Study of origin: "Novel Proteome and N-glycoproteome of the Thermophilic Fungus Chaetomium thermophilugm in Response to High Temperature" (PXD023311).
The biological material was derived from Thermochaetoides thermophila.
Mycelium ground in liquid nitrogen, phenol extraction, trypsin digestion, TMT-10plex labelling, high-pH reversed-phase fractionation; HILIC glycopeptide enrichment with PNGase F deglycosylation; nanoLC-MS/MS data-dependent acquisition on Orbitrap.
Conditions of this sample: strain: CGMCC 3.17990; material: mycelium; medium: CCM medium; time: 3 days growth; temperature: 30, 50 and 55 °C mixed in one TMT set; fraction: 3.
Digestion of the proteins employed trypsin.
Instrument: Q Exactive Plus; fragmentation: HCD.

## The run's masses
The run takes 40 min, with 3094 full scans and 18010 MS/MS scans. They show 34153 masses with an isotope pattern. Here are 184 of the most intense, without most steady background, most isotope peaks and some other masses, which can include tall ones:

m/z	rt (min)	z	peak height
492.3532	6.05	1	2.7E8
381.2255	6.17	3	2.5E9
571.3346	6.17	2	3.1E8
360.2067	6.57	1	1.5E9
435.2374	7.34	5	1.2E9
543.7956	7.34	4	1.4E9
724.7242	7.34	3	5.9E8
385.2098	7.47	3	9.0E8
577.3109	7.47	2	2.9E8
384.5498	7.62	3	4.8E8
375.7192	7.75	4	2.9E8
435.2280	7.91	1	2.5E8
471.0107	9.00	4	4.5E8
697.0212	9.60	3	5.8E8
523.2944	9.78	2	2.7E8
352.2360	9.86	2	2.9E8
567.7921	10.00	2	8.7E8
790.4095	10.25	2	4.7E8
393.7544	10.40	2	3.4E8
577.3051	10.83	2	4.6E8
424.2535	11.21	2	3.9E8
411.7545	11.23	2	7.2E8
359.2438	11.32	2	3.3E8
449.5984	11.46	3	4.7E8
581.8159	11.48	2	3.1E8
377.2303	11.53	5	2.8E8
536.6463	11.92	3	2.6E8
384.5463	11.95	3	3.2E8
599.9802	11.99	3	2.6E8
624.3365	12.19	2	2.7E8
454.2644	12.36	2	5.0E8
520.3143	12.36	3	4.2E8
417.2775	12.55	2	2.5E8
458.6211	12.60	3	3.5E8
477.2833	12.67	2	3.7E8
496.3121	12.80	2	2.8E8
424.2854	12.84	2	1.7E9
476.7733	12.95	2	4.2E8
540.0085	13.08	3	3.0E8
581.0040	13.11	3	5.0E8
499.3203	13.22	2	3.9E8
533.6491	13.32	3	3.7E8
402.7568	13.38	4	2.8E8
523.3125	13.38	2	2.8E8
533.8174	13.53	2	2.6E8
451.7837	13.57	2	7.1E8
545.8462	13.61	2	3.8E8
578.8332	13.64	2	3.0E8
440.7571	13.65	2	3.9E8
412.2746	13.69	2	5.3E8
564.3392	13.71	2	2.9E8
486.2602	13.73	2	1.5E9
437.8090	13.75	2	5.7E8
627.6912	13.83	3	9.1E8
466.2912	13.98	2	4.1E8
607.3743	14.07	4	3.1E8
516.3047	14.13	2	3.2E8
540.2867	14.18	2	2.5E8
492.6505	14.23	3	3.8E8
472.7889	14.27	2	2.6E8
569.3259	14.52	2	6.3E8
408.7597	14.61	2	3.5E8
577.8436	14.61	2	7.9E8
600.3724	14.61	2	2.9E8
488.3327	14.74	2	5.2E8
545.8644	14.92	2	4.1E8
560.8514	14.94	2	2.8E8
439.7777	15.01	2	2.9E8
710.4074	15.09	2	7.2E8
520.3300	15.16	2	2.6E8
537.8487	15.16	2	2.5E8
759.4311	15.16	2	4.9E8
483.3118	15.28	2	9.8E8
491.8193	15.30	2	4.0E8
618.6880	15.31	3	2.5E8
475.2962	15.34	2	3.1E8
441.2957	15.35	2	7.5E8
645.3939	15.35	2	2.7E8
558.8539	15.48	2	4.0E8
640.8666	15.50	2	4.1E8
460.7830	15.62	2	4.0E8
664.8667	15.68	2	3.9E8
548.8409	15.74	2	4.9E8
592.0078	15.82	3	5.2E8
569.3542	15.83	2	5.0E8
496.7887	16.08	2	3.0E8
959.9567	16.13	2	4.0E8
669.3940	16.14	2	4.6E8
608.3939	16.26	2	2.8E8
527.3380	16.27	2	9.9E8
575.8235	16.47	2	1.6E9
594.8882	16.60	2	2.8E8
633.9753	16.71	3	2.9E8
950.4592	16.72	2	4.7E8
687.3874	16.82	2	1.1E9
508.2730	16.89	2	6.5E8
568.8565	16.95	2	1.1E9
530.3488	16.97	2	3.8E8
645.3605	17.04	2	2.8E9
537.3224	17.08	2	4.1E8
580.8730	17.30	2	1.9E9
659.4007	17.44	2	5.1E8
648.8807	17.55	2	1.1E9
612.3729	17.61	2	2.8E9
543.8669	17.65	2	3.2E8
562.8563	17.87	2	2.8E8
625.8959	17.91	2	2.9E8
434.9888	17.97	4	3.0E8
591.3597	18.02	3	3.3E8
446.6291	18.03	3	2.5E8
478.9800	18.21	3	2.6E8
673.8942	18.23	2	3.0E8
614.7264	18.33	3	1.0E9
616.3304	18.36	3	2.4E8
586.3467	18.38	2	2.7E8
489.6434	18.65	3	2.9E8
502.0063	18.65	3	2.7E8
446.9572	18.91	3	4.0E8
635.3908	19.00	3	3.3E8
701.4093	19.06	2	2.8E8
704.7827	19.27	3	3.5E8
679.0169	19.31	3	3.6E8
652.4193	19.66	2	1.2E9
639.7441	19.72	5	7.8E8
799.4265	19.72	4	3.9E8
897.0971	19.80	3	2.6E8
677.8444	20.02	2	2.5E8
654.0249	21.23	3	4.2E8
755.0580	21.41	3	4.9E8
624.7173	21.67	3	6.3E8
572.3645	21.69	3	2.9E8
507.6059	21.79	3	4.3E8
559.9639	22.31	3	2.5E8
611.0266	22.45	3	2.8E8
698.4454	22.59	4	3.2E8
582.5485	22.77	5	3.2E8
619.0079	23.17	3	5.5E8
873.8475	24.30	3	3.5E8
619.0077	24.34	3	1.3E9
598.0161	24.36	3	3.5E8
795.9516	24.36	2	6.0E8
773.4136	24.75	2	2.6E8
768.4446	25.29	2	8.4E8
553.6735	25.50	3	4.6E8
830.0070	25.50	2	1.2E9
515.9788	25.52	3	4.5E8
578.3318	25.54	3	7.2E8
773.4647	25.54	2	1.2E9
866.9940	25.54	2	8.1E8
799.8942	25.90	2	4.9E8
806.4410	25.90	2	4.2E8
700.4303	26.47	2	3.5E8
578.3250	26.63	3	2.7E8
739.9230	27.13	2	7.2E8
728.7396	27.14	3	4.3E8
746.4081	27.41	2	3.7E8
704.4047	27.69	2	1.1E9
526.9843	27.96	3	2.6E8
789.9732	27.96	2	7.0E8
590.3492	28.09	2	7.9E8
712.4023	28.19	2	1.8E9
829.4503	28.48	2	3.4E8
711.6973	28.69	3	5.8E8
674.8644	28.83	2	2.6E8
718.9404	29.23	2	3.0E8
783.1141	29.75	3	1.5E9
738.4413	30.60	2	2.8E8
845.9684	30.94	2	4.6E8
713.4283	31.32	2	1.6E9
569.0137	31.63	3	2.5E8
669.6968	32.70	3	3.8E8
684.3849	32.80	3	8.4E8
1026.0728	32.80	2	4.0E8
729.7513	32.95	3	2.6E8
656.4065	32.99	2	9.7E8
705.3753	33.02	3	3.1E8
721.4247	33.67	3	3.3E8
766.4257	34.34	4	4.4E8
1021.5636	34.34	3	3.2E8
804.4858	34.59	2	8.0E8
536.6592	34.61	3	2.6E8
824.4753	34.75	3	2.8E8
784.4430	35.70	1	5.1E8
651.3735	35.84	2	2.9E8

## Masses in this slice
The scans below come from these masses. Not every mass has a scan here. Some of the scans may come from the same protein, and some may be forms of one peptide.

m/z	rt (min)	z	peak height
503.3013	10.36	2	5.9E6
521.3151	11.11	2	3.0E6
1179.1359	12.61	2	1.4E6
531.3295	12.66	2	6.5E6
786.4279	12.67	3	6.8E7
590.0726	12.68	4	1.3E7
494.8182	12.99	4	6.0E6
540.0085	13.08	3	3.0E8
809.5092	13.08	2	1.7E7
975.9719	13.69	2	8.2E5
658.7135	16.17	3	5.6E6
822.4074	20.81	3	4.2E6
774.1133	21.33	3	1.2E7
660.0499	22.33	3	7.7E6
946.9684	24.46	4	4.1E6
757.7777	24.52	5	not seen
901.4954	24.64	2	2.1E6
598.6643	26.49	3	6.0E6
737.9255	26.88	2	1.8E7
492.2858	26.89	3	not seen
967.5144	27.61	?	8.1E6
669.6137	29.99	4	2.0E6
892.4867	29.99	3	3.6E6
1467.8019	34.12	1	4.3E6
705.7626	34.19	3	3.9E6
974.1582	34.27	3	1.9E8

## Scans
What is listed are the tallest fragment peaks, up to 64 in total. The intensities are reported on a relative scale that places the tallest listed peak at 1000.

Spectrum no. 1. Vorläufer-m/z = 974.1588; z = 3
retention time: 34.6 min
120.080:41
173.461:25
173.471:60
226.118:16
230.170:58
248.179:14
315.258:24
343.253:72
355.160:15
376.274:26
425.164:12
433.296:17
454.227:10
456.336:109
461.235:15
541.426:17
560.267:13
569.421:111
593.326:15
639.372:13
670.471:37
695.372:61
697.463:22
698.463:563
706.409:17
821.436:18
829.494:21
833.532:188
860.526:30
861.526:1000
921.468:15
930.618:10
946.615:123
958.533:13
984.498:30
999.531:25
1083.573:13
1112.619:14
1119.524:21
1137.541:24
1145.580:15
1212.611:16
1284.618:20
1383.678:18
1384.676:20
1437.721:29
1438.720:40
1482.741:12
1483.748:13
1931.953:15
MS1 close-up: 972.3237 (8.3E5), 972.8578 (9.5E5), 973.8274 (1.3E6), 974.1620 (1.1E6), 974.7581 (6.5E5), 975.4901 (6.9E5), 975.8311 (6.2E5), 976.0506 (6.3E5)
Annotation:
F immonium 120.08
intact tag 230.17
y1 376.27
y2 433.30
y3 593.33
b4 695.37
y4 706.41
y5 821.44
b6 921.47
y6 984.50
y7 1083.57
b8-H2O 1119.52
b8 1137.54
y8 1212.61
b9 1284.62
b10 1383.68
b10 13C 1384.68
y10 1437.72
y10 13C 1438.72
b11 1482.74
b11 13C 1483.75
Rank 1: [TMT6plex]-FGFNPEESFVVPQEVYDLC[Carbamidomethyl]GK[TMT6plex] via the M+1 peak
P(correct): 90%
Source protein: Transketolase (CTHT_0066780, G0SGL7, Chaetomium thermophilum)

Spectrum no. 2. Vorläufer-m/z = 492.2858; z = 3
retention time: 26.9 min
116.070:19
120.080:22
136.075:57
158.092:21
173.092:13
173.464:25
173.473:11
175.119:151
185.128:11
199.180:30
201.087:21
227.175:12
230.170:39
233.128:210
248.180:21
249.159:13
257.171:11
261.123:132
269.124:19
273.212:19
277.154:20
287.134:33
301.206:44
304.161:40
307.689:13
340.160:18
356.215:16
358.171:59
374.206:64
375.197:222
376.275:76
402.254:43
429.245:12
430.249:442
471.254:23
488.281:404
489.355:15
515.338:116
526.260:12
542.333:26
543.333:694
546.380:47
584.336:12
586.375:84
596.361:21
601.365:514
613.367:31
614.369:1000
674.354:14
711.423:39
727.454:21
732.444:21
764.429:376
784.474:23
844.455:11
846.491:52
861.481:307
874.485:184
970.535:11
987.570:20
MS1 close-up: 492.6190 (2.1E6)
Annotation:
Y immonium 136.08
y1-NH3 158.09
internal AE-CO 173.09
y1 175.12
internal LA 185.13
internal LI-CO 199.18
internal AE 201.09
internal LI 227.18
intact tag 230.17
internal PY-CO 233.13
internal YL-CO 249.16
internal PY 261.12
a1 273.21
internal YL 277.15
y2-NH3 287.13
b1 301.21
y2 304.16
y3-NH3 358.17
y6-NH3++ 374.21
y3 375.20
a2 402.25
b2 430.25
y4-NH3 471.25
y4 488.28
a3 515.34
b3 543.33
y5-NH3 584.34
a4 586.38
b4-H2O 596.36
y5 601.37
b4 614.37
b5 711.42
y6 764.43
y7-NH3 844.46
a6 846.49
y7 861.48
b6 874.49
b7 987.57
Rank 1: [TMT6plex]-AELAPYLIAER
P(correct): 99%
Source protein: Amine oxidase (CTHT_0016800, G0S2D0, Chaetomium thermophilum)

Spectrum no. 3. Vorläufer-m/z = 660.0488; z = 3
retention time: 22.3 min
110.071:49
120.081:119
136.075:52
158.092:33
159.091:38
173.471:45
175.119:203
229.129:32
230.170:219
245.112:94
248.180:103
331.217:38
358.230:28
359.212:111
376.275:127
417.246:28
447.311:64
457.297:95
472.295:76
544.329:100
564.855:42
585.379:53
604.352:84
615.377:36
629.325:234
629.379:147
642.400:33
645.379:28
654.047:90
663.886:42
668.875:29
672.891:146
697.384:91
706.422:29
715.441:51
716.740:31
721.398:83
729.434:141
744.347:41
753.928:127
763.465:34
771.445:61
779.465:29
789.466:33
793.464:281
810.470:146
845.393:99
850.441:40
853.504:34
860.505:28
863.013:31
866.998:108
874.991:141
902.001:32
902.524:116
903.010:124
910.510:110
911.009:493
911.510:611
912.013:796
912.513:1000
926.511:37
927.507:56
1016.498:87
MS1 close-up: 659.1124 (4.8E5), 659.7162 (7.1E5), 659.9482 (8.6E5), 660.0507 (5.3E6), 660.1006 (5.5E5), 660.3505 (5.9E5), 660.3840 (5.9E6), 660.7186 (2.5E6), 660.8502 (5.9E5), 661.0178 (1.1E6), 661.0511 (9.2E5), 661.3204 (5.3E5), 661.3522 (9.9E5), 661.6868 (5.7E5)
Annotation:
F immonium 120.08
y1-NH3 158.09
y1 175.12
y2-NH3 229.13
intact tag 230.17
a1 331.22
b1 359.21
b2 472.30
internal GEK[TMT6plex] 544.33
b6++ 564.86
b3 585.38
y8++ 604.35
b7++ 629.38
b4 642.40
precursor-H2O+++ 654.05
b8-H2O++ 663.89
y9++ 668.88
b8++ 672.89
y10++ 697.38
y6 721.40
b9++ 729.43
y11++ 753.93
b5 771.45
b10++ 793.46
y12++ 810.47
y7 850.44
b11++ 867.00
b12++ 902.52
Rank 1: [TMT6plex]-EILGEK[TMT6plex]ESIQFAR
P(correct): 99%
Source protein: leucine--tRNA ligase (CTHT_0015400, G0S1Z5, Chaetomium thermophilum)

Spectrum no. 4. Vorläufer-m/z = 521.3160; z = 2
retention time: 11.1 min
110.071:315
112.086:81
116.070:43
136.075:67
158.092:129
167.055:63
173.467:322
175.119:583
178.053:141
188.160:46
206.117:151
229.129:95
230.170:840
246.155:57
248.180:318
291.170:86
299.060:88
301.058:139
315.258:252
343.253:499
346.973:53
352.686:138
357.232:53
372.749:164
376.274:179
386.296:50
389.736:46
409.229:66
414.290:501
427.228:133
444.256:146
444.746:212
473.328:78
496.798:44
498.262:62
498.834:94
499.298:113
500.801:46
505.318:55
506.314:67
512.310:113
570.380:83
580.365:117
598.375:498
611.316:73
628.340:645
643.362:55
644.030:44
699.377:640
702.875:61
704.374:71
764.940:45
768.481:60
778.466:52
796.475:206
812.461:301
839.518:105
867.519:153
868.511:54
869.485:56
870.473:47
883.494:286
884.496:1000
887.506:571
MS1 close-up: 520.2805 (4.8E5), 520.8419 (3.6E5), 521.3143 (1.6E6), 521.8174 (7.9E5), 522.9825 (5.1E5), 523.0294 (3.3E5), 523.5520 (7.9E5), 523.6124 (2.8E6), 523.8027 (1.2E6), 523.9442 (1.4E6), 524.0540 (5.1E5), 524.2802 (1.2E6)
Annotation:
R-NH3 immonium 112.09
y1-NH3 158.09
y1 175.12
y2-NH3 229.13
intact tag 230.17
y2 246.16
a1 315.26
b1 343.25
a2 386.30
b2 414.29
y4-NH3 427.23
y4 444.26
precursor-H2O++ 512.31
a4 570.38
b4-H2O 580.37
b4 598.38
y6-NH3 611.32
y6 628.34
y7 699.38
a6 768.48
b6-H2O 778.47
b6 796.48
a7 839.52
b7 867.52
Rank 1: [TMT6plex]-LAPSPTAR
P(correct): 99%
Source protein: Putative leucine-rich protein (CTHT_0044910, G0S984, Chaetomium thermophilum)

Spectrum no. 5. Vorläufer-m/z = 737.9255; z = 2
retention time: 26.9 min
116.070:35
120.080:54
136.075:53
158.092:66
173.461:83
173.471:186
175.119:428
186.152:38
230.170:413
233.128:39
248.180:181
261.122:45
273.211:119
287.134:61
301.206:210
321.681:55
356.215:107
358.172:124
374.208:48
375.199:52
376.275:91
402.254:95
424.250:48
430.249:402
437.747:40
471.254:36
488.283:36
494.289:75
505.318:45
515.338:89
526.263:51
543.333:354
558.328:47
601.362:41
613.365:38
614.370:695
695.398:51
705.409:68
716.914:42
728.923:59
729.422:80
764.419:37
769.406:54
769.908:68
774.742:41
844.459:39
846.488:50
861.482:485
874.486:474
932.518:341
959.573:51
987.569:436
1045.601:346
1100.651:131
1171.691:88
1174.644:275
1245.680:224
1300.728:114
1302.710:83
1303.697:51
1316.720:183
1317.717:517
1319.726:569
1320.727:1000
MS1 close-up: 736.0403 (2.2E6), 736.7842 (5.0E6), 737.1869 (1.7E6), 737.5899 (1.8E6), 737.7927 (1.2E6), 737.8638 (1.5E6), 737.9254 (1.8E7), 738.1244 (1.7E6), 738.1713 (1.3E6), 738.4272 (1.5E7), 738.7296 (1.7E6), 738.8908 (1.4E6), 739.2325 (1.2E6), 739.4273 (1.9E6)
Same neutral mass as scan 2, in a different charge state and at about the same time. The peaks in common include that scan's b4, b6, b7, y1, y3, y4, y5 and y7.
Annotation:
Y immonium 136.08
y1-NH3 158.09
y1 175.12
intact tag 230.17
internal PY-CO 233.13
internal PY 261.12
a1 273.21
y2-NH3 287.13
b1 301.21
y3-NH3 358.17
y6-NH3++ 374.21
y3 375.20
a2 402.25
b2 430.25
y4-NH3 471.25
y4 488.28
a3 515.34
b3 543.33
internal PYLIA 558.33
y5 601.36
b4 614.37
precursor-H2O++ 728.92
precursor-H2O++ 13C 729.42
y7-NH3 844.46
a6 846.49
y7 861.48
b6 874.49
y8 932.52
a7 959.57
b7 987.57
y9 1045.60
b8 1100.65
b9 1171.69
y10 1174.64
b10 1300.73
Rank 1: [TMT6plex]-AELAPYLIAER
P(correct): 99%
Source protein: Amine oxidase (CTHT_0016800, G0S2D0, Chaetomium thermophilum)

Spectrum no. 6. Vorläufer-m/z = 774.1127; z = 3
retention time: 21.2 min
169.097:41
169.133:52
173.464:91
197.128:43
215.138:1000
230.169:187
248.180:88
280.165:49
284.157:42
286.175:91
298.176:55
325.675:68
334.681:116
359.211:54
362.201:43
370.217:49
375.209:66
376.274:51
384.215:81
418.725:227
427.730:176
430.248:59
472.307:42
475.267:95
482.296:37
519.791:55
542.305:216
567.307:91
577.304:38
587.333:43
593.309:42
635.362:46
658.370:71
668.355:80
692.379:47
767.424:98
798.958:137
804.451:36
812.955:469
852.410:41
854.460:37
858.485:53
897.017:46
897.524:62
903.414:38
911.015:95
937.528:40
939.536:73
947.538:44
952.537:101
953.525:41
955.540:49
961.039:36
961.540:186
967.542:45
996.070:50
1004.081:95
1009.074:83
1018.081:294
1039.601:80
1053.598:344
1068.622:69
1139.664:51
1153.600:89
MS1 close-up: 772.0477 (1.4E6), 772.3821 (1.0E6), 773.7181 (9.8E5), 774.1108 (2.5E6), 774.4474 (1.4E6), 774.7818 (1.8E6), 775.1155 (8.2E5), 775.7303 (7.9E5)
Annotation:
internal AP 169.10
y2-H2O 197.13
y2 215.14
intact tag 230.17
internal PVT-H2O 280.17
b3++ 284.16
y3 286.18
internal PVT 298.18
b4-H2O++ 325.68
b4++ 334.68
b1 359.21
b5-H2O++ 375.21
b5++ 384.22
b6-H2O++ 418.73
b6++ 427.73
b2 430.25
internal NK[TMT6plex] 472.31
b7-H2O++ 475.27
y5-H2O 482.30
b8++ 519.79
b3 567.31
b9++ 577.30
internal DNK[TMT6plex] 587.33
internal ADNK[TMT6plex] 658.37
b4 668.36
b5 767.42
b11++ 812.96
b6 854.46
b13++ 911.02
y16-NH3++ 937.53
b14-H2O++ 952.54
b14++ 961.54
b7 967.54
b15-H2O++ 1009.07
b15++ 1018.08
b16++ 1053.60
b9 1153.60
Rank 1: [TMT6plex]-EAHTVSIADNK[TMT6plex]PVTLAPV
P(correct): 99%
Source protein: 60S ribosomal protein l21-like protein (CTHT_0011760, G0S0Z3, Chaetomium thermophilum)

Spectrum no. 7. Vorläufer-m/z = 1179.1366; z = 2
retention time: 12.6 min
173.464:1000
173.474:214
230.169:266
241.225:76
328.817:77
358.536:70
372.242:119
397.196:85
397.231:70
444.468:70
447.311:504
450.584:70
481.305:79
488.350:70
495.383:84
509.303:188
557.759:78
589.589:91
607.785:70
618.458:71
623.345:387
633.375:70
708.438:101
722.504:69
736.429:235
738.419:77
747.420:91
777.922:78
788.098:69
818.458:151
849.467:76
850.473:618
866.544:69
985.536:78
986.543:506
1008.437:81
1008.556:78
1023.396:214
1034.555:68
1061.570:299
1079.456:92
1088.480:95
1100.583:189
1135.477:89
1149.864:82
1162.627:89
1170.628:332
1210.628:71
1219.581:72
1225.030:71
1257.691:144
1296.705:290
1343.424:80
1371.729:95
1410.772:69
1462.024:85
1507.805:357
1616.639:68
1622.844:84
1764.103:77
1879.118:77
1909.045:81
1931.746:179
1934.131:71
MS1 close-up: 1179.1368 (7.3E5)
Annotation:
intact tag 230.17
b2 372.24
y2 447.31
a3 481.31
b3 509.30
b4 623.35
y4 633.38
a5 708.44
b5 736.43
y5 747.42
y6 818.46
b6 850.47
y8 986.54
b8 1061.57
y9 1100.58
precursor-NH3++ 1170.63
b10 1257.69
y11 1296.71
b11 1371.73
y13 1507.81
Rank 1: [TMT6plex]-AAHNINPNPVNPAANADAK[TMT6plex]
P(correct): 99%
Source protein: Uncharacterized protein (CTHT_0011220, G0S0U0, Chaetomium thermophilum)

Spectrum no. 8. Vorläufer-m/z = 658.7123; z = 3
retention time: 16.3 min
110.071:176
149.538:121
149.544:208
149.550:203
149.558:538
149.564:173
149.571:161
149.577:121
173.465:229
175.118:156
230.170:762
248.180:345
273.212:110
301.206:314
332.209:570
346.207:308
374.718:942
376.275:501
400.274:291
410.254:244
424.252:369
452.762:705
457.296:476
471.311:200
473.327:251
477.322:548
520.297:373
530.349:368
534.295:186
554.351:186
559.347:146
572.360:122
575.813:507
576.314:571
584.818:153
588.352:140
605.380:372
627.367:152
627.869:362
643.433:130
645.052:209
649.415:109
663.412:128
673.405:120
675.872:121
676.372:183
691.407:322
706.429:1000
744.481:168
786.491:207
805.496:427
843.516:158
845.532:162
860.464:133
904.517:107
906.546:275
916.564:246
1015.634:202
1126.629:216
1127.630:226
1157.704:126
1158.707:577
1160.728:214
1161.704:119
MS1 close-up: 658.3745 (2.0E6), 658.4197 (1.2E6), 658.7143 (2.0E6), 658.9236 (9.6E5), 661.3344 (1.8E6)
Annotation:
H immonium 110.07
intact tag 230.17
b4++ 346.21
b5++ 374.72
y1 376.28
b6++ 424.25
b7++ 452.76
b2 457.30
y2 477.32
b8++ 534.30
b3 554.35
b9-H2O++ 575.81
b9-H2O++ 13C 576.31
b9++ 584.82
y3-NH3 588.35
y3 605.38
a4 663.41
b11-H2O++ 675.87
b11-H2O++ 13C 676.37
b4 691.41
y4 706.43
y5 805.50
b7 904.52
y6 906.55
y8 1126.63
y8 13C 1127.63
Rank 1: [TMT6plex]-LNPHGVGYTVTQTK[TMT6plex] via the M+1 peak
P(correct): 99%
Source protein: Amine oxidase (CTHT_0016800, G0S2D0, Chaetomium thermophilum)

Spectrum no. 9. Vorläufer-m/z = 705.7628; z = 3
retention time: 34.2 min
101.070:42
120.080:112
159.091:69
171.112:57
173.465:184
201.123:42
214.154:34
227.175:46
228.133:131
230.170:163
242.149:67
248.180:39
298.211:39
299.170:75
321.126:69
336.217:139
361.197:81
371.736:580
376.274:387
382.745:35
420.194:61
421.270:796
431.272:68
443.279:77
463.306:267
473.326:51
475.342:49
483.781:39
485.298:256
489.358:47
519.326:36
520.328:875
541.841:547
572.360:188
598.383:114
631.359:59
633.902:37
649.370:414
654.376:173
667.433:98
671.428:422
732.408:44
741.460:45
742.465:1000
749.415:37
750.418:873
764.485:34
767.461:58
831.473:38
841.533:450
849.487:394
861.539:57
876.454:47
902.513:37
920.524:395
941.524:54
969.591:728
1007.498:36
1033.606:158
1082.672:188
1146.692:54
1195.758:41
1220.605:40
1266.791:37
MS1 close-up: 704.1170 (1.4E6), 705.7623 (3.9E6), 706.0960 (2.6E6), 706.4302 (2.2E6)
Annotation:
Q immonium 101.07
internal GL 171.11
internal VT 201.12
internal QI-CO 214.15
internal IL 227.18
internal VQ 228.13
intact tag 230.17
internal QI 242.15
internal ILA 298.21
internal AVQ 299.17
y1 376.27
y2 463.31
y3 520.33
b4 572.36
y4-H2O 631.36
y4 649.37
b5 671.43
y5-H2O 732.41
b6 742.47
y5 750.42
y6-H2O 831.47
b7 841.53
y6 849.49
y7-H2O 902.51
y7 920.52
b8 969.59
y8 1033.61
b9 1082.67
y9 1146.69
b10 1195.76
b11 1266.79
Rank 1: [TMT6plex]-TAGLVAVQILAVTEGSK[TMT6plex]
P(correct): 99%
Source protein: leucine--tRNA ligase (CTHT_0015400, G0S1Z5, Chaetomium thermophilum)

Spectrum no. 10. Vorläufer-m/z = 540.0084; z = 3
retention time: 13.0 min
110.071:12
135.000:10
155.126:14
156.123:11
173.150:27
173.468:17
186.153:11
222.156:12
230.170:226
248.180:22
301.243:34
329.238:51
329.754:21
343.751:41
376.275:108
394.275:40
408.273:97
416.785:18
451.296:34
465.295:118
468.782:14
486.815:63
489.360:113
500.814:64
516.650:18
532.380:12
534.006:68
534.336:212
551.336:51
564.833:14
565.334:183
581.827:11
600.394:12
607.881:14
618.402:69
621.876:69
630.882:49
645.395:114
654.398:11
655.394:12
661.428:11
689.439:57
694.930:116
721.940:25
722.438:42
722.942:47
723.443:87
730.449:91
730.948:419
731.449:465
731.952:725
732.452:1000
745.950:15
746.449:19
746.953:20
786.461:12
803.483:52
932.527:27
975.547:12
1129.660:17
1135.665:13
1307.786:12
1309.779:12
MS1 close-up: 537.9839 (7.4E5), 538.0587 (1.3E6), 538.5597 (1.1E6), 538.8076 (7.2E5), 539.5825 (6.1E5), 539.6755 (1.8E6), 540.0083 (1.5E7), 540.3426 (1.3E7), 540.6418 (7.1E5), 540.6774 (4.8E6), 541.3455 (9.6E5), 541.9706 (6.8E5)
Annotation:
intact tag 230.17
a1 301.24
b1 329.24
b2++ 343.75
y1 376.28
b3++ 408.27
b4++ 465.30
y2 489.36
b5++ 500.81
precursor-H2O+++ 534.01
precursor-NH3+++ 534.34
b6++ 565.33
y3-H2O 600.39
y3 618.40
b7++ 621.88
y7++ 645.40
y4 689.44
y5-NH3 786.46
y5 803.48
y6 932.53
b6 1129.66
Rank 1: [TMT6plex]-VK[TMT6plex]ENAELK[TMT6plex]
P(correct): 99%
Source protein: 60S ribosomal protein l21-like protein (CTHT_0011760, G0S0Z3, Chaetomium thermophilum)

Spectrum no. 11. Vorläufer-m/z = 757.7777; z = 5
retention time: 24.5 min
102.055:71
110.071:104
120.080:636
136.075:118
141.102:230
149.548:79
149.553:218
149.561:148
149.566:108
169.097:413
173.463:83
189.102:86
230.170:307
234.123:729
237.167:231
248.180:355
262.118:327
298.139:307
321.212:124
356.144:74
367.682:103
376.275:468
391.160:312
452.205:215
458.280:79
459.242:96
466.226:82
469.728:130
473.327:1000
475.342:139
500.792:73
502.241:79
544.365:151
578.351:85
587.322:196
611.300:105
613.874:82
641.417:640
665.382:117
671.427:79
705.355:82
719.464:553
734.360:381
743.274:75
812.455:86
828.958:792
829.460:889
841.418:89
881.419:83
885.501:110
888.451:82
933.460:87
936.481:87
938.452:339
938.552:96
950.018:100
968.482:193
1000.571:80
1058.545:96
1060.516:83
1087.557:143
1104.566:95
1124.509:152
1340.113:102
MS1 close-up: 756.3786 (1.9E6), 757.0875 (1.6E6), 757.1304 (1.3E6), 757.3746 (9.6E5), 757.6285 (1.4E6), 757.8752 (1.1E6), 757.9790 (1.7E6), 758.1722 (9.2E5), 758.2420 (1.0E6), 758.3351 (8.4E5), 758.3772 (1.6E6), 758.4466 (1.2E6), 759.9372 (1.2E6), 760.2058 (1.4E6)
Annotation:
E immonium 102.06
F immonium 120.08
Y immonium 136.08
intact tag 230.17
y2++ 237.17
internal EPA 298.14
y4++ 321.21
internal PEE 356.14
y1 376.28
internal FGAD 391.16
b2 458.28
internal PAPAE 466.23
y2 473.33
y3 544.37
internal GYK[TMT6plex] 578.35
b3 587.32
y4 641.42
internal SGYK[TMT6plex] 665.38
b4 734.36
internal PEEEEE 743.27
b5 881.42
b6 938.45
y7 938.55
b13++ 968.48
b8-CH4SO 1060.52
b8 1124.51
Rank 1: [TMT6plex]-EVEM[Oxidation]FGADFSGYK[TMT6plex]PEEEEEPAPAEPAPK[TMT6plex] via the M+1 peak
P(correct): 90%
Source protein: leucine--tRNA ligase (CTHT_0015400, G0S1Z5, Chaetomium thermophilum)

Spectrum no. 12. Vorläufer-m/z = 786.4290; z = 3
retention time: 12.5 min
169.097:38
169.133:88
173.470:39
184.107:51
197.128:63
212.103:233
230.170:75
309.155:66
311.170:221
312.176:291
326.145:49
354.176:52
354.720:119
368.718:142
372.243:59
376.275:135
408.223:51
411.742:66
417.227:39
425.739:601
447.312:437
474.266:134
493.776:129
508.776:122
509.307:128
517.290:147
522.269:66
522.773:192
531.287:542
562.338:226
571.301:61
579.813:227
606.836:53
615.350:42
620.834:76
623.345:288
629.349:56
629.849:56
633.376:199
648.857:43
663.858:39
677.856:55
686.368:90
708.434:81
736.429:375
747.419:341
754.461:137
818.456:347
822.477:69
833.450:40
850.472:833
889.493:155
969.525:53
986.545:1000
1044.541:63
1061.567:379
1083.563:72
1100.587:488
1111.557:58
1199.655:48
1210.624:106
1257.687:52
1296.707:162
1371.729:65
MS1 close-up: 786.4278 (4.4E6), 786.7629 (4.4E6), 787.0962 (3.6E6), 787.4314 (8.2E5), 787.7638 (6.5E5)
The same neutral mass as scan 7, at another charge and at about the same time. Shared peaks include scan 7's b11, y2, y4, y5, y6, y8, y9 and y11.
Annotation:
internal PA 169.10
internal PV-CO 169.13
internal NP-CO 184.11
internal PV 197.13
internal NP 212.10
intact tag 230.17
internal PNP 309.16
internal NPV 311.17
b4++ 312.18
internal NPN 326.15
internal NPAA 354.18
b5++ 368.72
b2 372.24
y1 376.28
internal PNPV 408.22
b6-NH3++ 417.23
b6++ 425.74
y2 447.31
b7++ 474.27
y8++ 493.78
b3 509.31
internal PNPVN 522.27
b8-NH3++ 522.77
b8++ 531.29
y3 562.34
b9-NH3++ 571.30
b9++ 579.81
b10-NH3++ 620.83
b4 623.35
b10++ 629.35
b10++ 13C 629.85
y4 633.38
y11++ 648.86
b11-NH3++ 677.86
b11++ 686.37
a5 708.43
b5 736.43
y5 747.42
y6 818.46
a6 822.48
b6-NH3 833.45
b6 850.47
y7 889.49
y8-NH3 969.53
y8 986.55
b8-NH3 1044.54
b8 1061.57
y9-NH3 1083.56
y9 1100.59
y10 1199.66
b10 1257.69
y11 1296.71
b11 1371.73
Rank 1: [TMT6plex]-AAHNINPNPVNPAANADAK[TMT6plex]
P(correct): 99%
Source protein: Uncharacterized protein (CTHT_0011220, G0S0U0, Chaetomium thermophilum)

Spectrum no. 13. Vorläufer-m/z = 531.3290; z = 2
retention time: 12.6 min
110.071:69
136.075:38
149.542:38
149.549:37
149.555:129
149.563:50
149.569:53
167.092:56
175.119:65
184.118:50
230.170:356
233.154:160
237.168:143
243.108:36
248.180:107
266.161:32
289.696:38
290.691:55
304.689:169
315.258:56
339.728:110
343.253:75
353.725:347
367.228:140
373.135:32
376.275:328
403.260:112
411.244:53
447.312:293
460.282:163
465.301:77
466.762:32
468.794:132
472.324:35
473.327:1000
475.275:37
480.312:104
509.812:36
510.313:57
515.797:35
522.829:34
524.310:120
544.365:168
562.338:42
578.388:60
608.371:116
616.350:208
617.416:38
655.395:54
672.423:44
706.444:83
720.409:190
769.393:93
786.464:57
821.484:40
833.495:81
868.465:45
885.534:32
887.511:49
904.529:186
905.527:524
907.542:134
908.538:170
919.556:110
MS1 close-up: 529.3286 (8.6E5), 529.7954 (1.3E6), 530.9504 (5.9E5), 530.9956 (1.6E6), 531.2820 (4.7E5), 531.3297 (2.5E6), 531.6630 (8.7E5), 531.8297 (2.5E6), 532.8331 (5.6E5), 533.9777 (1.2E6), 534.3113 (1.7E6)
Annotation: no ion series assigned
Rank 1: not identified

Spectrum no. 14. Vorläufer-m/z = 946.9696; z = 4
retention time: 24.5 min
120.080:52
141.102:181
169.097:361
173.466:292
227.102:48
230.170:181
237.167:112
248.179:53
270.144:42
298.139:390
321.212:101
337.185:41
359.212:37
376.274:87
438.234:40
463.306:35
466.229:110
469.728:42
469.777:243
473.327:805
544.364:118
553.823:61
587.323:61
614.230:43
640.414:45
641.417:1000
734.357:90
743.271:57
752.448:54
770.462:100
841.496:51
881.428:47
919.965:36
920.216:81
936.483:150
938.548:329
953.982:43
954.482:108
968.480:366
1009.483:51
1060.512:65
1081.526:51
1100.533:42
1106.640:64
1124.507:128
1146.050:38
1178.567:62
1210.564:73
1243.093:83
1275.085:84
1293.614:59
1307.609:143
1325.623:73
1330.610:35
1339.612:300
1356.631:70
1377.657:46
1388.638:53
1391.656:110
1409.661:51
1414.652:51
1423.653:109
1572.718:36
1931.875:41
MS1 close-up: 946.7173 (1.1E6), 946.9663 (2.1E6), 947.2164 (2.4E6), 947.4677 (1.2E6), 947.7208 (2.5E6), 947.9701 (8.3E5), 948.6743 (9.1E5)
Annotation:
F immonium 120.08
internal PA-CO 141.10
internal PA 169.10
internal PE 227.10
intact tag 230.17
y2++ 237.17
internal EPA 298.14
y4++ 321.21
internal PAPA 337.19
b1 359.21
y1 376.27
internal PAPAE 466.23
y7++ 469.78
y2 473.33
y3 544.36
y9++ 553.82
b3 587.32
internal PEEEE 614.23
y4 641.42
b4 734.36
internal PEEEEE 743.27
y5-H2O 752.45
y5 770.46
y6 841.50
b5 881.43
y7 938.55
b13++ 968.48
b7 1009.48
b8-CH4SO 1060.51
b15++ 1081.53
y9 1106.64
b8 1124.51
b16++ 1146.05
b17++ 1210.56
b18++ 1275.09
b19-H2O++ 1330.61
b19++ 1339.61
b21-H2O++ 1414.65
b21++ 1423.65
Rank 1: [TMT6plex]-EVEM[Oxidation]FGADFSGYK[TMT6plex]PEEEEEPAPAEPAPK[TMT6plex] via the M+1 peak
P(correct): 99%
Source protein: leucine--tRNA ligase (CTHT_0015400, G0S1Z5, Chaetomium thermophilum)

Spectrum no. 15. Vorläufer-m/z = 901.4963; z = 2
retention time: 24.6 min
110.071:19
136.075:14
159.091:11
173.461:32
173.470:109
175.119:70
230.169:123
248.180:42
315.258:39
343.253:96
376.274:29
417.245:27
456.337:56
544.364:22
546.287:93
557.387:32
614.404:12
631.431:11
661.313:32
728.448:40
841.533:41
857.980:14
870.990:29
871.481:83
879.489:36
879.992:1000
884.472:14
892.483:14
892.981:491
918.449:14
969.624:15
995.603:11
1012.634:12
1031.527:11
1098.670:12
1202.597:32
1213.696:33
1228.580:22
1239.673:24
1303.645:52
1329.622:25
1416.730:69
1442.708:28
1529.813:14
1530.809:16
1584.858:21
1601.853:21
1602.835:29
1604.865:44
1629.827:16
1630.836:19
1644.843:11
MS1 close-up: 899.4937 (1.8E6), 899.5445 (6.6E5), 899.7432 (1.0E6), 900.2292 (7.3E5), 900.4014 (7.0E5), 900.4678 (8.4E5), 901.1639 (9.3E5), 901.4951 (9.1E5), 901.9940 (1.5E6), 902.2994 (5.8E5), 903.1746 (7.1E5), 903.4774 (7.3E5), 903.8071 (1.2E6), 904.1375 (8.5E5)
Annotation: no ion series assigned
Rank 1: no peptide assigned

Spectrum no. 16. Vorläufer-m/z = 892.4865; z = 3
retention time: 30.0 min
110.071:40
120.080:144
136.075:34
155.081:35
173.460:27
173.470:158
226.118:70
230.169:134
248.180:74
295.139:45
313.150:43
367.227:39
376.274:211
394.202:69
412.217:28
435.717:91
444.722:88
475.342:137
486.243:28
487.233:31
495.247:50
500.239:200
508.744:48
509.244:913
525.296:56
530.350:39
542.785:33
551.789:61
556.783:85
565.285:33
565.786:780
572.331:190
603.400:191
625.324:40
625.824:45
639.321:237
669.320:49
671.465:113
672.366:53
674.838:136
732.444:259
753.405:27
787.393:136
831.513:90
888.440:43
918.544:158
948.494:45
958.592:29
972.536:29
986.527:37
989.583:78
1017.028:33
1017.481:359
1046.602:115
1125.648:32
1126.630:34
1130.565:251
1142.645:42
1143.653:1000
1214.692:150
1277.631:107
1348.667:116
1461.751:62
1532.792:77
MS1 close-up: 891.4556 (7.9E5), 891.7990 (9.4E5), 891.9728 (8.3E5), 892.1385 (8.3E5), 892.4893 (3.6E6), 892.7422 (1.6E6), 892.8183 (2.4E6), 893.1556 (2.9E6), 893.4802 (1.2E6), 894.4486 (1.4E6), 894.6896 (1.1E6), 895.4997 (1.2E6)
Annotation:
H immonium 110.07
F immonium 120.08
internal PG 155.08
internal APG 226.12
intact tag 230.17
internal PGAS 313.15
b1 367.23
y1 376.27
b5++ 394.20
internal PGASV 412.22
b6-H2O++ 435.72
b6++ 444.72
y2 475.34
b7-H2O++ 500.24
b7++ 509.24
b3 525.30
b8-H2O++ 556.78
b8++ 565.79
y9++ 572.33
y3 603.40
b9++ 639.32
b4 672.37
b10++ 674.84
y4 732.44
b5 787.39
y5 831.51
b6 888.44
y6 918.54
y7 989.58
b7 1017.48
y8 1046.60
y9-H2O 1125.65
y9-NH3 1126.63
b8 1130.57
y9 1143.65
y10 1214.69
b9 1277.63
b10 1348.67
b11 1461.75
b12 1532.79
Rank 1: [TMT6plex]-HSAFDTELFALAPGASVEQVK[TMT6plex]
P(correct): 99%
Source protein: PH domain-containing protein (CTHT_0011800, G0S0Z6, Chaetomium thermophilum)

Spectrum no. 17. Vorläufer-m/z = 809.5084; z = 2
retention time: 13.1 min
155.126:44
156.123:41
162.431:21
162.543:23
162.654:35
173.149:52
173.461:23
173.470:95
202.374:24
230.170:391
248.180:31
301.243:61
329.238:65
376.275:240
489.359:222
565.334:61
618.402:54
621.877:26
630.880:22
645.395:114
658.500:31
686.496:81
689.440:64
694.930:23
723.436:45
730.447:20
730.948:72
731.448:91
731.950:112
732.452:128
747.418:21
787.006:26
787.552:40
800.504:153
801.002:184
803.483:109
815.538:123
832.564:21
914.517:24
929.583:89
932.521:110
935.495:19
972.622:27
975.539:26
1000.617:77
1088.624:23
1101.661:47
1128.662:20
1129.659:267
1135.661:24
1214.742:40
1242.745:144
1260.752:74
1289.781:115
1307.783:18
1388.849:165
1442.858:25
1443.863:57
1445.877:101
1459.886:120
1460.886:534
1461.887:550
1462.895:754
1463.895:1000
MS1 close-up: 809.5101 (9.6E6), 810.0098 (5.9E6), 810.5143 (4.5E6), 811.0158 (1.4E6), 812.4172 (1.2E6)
Same neutral mass as scan 10, in a different charge state and at about the same time. The peaks in common include scan 10's b7++, y1, y2, y3, y4, y5, y6 and y7++.
Annotation:
intact tag 230.17
a1 301.24
b1 329.24
y1 376.28
y2 489.36
b6++ 565.33
y3 618.40
b7++ 621.88
y7++ 645.40
a2 658.50
b2 686.50
y4 689.44
precursor-H2O++ 800.50
precursor-NH3++ 801.00
y5 803.48
b3 815.54
y6-H2O 914.52
b4 929.58
y6 932.52
a5 972.62
b5 1000.62
a6 1101.66
b6 1129.66
a7 1214.74
b7 1242.75
y7 1289.78
Rank 1: [TMT6plex]-VK[TMT6plex]ENAELK[TMT6plex]
P(correct): 99%
Source protein: 60S ribosomal protein l21-like protein (CTHT_0011760, G0S0Z3, Chaetomium thermophilum)

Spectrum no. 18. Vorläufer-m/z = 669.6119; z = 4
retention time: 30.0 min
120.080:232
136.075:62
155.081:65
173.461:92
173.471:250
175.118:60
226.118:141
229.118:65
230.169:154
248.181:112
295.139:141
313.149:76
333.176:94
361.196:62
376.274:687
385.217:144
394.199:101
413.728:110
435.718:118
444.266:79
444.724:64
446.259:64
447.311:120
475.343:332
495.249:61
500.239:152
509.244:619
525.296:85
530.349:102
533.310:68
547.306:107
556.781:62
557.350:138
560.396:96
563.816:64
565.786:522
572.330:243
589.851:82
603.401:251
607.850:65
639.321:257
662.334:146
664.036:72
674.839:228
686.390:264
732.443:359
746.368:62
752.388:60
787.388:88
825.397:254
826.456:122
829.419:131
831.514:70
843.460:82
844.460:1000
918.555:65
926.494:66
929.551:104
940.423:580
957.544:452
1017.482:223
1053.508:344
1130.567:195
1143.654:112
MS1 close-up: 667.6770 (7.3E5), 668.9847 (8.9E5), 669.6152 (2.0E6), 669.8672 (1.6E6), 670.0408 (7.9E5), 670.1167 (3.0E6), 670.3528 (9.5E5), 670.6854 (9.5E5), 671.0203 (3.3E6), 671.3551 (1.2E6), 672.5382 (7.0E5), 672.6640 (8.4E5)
The same neutral mass as scan 16, in a different charge state and at about the same time. The peaks in common include that scan's b10++, y1, y2, y3, y4, y5, y9 and y9++.
Annotation:
F immonium 120.08
internal PG 155.08
internal APG 226.12
internal VE 229.12
intact tag 230.17
internal PGAS 313.15
y1 376.27
b5++ 394.20
b6-H2O++ 435.72
b6++ 444.72
y2 475.34
b7-H2O++ 500.24
b7++ 509.24
b3 525.30
b8-H2O++ 556.78
y9-NH3++ 563.82
b8++ 565.79
y9++ 572.33
y3 603.40
y10++ 607.85
b9++ 639.32
b10++ 674.84
y4 732.44
b5 787.39
y5 831.51
b7 1017.48
b8 1130.57
y9 1143.65
Rank 1: [TMT6plex]-HSAFDTELFALAPGASVEQVK[TMT6plex]
P(correct): 90%
Source protein: PH domain-containing protein (CTHT_0011800, G0S0Z6, Chaetomium thermophilum)

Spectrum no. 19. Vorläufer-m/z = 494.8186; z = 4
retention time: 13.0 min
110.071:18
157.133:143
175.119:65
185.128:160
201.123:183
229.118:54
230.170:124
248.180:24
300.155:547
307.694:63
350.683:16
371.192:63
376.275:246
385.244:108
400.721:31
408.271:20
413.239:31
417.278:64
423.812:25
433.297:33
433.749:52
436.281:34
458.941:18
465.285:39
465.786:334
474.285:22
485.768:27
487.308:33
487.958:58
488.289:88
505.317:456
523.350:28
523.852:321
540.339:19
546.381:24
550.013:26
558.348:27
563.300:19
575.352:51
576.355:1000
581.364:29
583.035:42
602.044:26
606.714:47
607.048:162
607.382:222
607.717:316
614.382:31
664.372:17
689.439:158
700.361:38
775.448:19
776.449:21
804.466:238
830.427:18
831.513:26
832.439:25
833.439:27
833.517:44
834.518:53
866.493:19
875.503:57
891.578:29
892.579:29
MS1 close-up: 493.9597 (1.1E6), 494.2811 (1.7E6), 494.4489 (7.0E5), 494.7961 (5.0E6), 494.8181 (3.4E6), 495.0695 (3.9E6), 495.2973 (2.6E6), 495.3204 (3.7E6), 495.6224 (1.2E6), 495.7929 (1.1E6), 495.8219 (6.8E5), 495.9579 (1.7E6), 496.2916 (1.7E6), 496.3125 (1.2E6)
Annotation:
intact tag 230.17
y1 376.28
b3++ 408.27
y3++ 423.81
b4++ 465.79
y5++ 523.85
y8+++ 550.01
y6++ 581.36
Rank 1: [TMT6plex]-VK[TMT6plex]EN[Deamidated]AELK[TMT6plex]K[TMT6plex]
P(correct): 98%
Source protein: 60S ribosomal protein l21-like protein (CTHT_0011760, G0S0Z3, Chaetomium thermophilum)

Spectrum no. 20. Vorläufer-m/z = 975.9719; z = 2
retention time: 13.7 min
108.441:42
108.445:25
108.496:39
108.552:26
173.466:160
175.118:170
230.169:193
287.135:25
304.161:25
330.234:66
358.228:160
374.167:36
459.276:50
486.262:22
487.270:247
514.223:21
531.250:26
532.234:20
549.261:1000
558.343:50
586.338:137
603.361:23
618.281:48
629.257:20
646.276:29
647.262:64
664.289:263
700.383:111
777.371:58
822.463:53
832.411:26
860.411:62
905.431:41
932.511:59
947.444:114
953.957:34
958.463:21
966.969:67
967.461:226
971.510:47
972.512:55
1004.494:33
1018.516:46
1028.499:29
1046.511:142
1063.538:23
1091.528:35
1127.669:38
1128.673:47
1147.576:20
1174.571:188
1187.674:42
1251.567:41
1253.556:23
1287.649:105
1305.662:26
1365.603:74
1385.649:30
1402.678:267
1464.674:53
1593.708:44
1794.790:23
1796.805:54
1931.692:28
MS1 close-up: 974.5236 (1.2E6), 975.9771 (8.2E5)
Annotation:
y1 175.12
intact tag 230.17
y2-NH3 287.14
y2 304.16
a1 330.23
b1 358.23
y3-NH3 374.17
a2 459.28
b2 487.27
y5-H2O 531.25
y5-NH3 532.23
y5 549.26
a3 558.34
b3 586.34
y6-H2O 646.28
y6-NH3 647.26
y6 664.29
b4 700.38
y7 777.37
a5 832.41
b5 860.41
y8 905.43
b6 947.44
precursor-H2O++ 966.97
precursor-NH3++ 967.46
y9 1004.49
a7 1018.52
b7-H2O 1028.50
b7 1046.51
y10 1091.53
b8 1174.57
y11 1251.57
b9 1287.65
y12 1365.60
b10-NH3 1385.65
b10 1402.68
y13 1464.67
y14 1593.71
Rank 1: [TMT6plex]-QEVNC[Carbamidomethyl]SVQLN[Deamidated]GTSER
P(correct): 99%
Source protein: Amine oxidase (CTHT_0016800, G0S2D0, Chaetomium thermophilum)

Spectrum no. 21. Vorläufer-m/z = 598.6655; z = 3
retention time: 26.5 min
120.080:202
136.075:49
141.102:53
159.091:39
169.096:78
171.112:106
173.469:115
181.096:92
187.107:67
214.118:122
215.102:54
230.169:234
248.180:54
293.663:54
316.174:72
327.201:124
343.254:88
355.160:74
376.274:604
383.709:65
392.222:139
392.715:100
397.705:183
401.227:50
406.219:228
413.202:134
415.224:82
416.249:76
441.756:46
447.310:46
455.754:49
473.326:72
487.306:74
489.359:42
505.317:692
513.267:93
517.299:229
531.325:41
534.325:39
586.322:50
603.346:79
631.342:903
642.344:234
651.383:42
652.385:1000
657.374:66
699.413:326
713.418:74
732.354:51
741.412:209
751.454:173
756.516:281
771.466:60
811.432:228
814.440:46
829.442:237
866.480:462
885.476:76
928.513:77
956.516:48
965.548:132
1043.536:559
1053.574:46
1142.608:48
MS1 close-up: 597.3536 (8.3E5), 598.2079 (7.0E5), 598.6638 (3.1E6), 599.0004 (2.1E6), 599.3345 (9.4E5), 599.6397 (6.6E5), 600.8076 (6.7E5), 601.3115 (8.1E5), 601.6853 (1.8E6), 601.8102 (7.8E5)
Annotation:
W immonium 159.09
intact tag 230.17
b1 416.25
y5 531.33
b3 642.34
y7 699.41
a4 713.42
b4 741.41
y8 814.44
y9 885.48
y10 956.52
y11 1053.57
Rank 1: [TMT6plex]-WPEVPAADPALTAAR
P(correct): 90%
Source protein: leucine--tRNA ligase (CTHT_0015400, G0S1Z5, Chaetomium thermophilum)

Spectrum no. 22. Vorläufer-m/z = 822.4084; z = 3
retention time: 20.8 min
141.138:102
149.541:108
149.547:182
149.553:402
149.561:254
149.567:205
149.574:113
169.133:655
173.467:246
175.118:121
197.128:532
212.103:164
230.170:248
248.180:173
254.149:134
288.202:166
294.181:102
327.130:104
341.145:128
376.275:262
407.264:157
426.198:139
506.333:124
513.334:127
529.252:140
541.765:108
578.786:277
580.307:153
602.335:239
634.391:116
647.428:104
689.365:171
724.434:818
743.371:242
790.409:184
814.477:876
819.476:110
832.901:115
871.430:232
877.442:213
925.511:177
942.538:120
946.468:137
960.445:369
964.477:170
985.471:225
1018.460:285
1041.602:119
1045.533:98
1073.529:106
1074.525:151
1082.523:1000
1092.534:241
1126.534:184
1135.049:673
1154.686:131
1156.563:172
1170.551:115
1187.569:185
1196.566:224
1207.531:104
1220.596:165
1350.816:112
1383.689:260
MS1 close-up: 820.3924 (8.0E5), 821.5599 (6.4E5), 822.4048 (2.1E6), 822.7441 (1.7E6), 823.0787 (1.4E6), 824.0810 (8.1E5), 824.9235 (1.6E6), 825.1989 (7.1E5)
Annotation:
intact tag 230.17
y1 376.28
y4 647.43
b6 1018.46
Rank 1: [TMT6plex]-HMQNYDPQDPSFESALK[TMT6plex]
P(correct): 45%
Source protein: Hemerythrin-like domain-containing protein (CTHT_0020880, G0S3G0, Chaetomium thermophilum), if the peptide is right

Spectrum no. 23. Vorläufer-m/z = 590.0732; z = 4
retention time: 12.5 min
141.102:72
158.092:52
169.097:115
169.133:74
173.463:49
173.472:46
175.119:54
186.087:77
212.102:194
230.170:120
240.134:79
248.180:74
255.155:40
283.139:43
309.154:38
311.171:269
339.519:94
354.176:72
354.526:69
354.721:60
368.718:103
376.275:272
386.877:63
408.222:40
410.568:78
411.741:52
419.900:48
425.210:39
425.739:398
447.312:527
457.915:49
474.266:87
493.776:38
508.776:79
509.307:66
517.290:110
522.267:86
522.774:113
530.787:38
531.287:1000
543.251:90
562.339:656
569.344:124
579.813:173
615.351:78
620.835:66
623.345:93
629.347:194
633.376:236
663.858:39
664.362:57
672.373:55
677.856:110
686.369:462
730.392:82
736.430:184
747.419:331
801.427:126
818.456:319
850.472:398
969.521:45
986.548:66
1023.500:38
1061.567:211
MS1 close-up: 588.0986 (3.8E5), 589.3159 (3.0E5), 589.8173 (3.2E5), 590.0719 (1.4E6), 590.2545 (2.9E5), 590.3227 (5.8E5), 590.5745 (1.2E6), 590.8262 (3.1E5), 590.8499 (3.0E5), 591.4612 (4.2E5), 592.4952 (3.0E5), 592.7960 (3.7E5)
Same neutral mass as scan 12, in a different charge state and at about the same time. The peaks in common include that scan's y1, y2, y3, y4, y5, y6, y8 and y8++.
Annotation:
internal PA-CO 141.10
internal AN-CO 158.09
internal PA 169.10
internal AN 186.09
internal NP 212.10
intact tag 230.17
internal PAA 240.13
b3++ 255.16
internal NPA 283.14
internal PNP 309.15
internal NPV 311.17
internal NPAA 354.18
b5++ 368.72
y1 376.28
internal PNPV 408.22
b6++ 425.74
y2 447.31
b7++ 474.27
y8++ 493.78
b3 509.31
internal PNPVN 522.27
b8-NH3++ 522.77
b8++ 531.29
y3 562.34
b9++ 579.81
b10-NH3++ 620.84
b4 623.35
b10++ 629.35
y4 633.38
b11-NH3++ 677.86
b11++ 686.37
y5-NH3 730.39
b5 736.43
y5 747.42
y6-NH3 801.43
y6 818.46
b6 850.47
y8-NH3 969.52
y8 986.55
b8 1061.57
Rank 1: [TMT6plex]-AAHNINPNPVNPAANADAK[TMT6plex]
P(correct): 99%
Source protein: Uncharacterized protein (CTHT_0011220, G0S0U0, Chaetomium thermophilum)

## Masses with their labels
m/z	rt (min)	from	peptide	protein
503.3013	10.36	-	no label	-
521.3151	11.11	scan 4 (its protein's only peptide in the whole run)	[TMT6plex]-LAPSPTAR	Putative leucine-rich protein (G0S984) (rests on one peptide)
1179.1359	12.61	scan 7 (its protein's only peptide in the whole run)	[TMT6plex]-AAHNINPNPVNPAANADAK[TMT6plex]	Uncharacterized protein (G0S0U0) (rests on one peptide)
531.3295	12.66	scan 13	no label	-
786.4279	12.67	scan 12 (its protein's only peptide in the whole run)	[TMT6plex]-AAHNINPNPVNPAANADAK[TMT6plex]	Uncharacterized protein (G0S0U0) (rests on one peptide)
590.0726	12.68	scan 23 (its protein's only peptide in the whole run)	[TMT6plex]-AAHNINPNPVNPAANADAK[TMT6plex]	Uncharacterized protein (G0S0U0) (rests on one peptide)
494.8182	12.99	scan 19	[TMT6plex]-VK[TMT6plex]EN[Deamidated]AELK[TMT6plex]K[TMT6plex]	60S ribosomal protein l21-like protein (G0S0Z3)
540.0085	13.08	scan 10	[TMT6plex]-VK[TMT6plex]ENAELK[TMT6plex]	60S ribosomal protein l21-like protein (G0S0Z3)
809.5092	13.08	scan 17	[TMT6plex]-VK[TMT6plex]ENAELK[TMT6plex]	60S ribosomal protein l21-like protein (G0S0Z3)
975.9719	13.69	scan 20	[TMT6plex]-QEVNC[Carbamidomethyl]SVQLN[Deamidated]GTSER	Amine oxidase (G0S2D0)
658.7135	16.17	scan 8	[TMT6plex]-LNPHGVGYTVTQTK[TMT6plex] via the M+1 peak	Amine oxidase (G0S2D0)
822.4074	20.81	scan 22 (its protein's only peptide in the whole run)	[TMT6plex]-HMQNYDPQDPSFESALK[TMT6plex] (only a guess)	Hemerythrin-like domain-containing protein (G0S3G0), if the peptide is right (rests on one peptide)
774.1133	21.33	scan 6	[TMT6plex]-EAHTVSIADNK[TMT6plex]PVTLAPV	60S ribosomal protein l21-like protein (G0S0Z3)
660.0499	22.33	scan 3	[TMT6plex]-EILGEK[TMT6plex]ESIQFAR	leucine--tRNA ligase (G0S1Z5)
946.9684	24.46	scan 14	[TMT6plex]-EVEM[Oxidation]FGADFSGYK[TMT6plex]PEEEEEPAPAEPAPK[TMT6plex] via the M+1 peak	leucine--tRNA ligase (G0S1Z5)
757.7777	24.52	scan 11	[TMT6plex]-EVEM[Oxidation]FGADFSGYK[TMT6plex]PEEEEEPAPAEPAPK[TMT6plex] via the M+1 peak	leucine--tRNA ligase (G0S1Z5)
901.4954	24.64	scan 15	no label	-
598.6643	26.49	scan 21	[TMT6plex]-WPEVPAADPALTAAR	leucine--tRNA ligase (G0S1Z5)
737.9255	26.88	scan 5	[TMT6plex]-AELAPYLIAER	Amine oxidase (G0S2D0)
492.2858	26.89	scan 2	[TMT6plex]-AELAPYLIAER	Amine oxidase (G0S2D0)
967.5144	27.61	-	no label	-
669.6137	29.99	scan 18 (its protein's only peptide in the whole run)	[TMT6plex]-HSAFDTELFALAPGASVEQVK[TMT6plex]	PH domain-containing protein (G0S0Z6) (rests on one peptide)
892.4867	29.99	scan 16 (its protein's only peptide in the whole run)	[TMT6plex]-HSAFDTELFALAPGASVEQVK[TMT6plex]	PH domain-containing protein (G0S0Z6) (rests on one peptide)
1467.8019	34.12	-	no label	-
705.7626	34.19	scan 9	[TMT6plex]-TAGLVAVQILAVTEGSK[TMT6plex]	leucine--tRNA ligase (G0S1Z5)
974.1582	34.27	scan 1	[TMT6plex]-FGFNPEESFVVPQEVYDLC[Carbamidomethyl]GK[TMT6plex] via the M+1 peak	Transketolase (G0SGL7)

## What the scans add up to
- Scans 2, 5, 8 and 20: 3 peptides of Amine oxidase (CTHT_0016800, G0S2D0, Chaetomium thermophilum). These scans cover residues 67-77, 511-524 and 678-692 of its 1164 residues.
- Scans 3, 9, 11, 14 and 21: 4 peptides of leucine--tRNA ligase (CTHT_0015400, G0S1Z5, Chaetomium thermophilum). These scans cover residues 135-162, 912-939 and 1069-1085 of its 1121 residues.
- Scans 6, 10, 17 and 19: 3 peptides of 60S ribosomal protein l21-like protein (CTHT_0011760, G0S0Z3, Chaetomium thermophilum). These scans cover residues 109-117 and 137-154 of its 160 residues.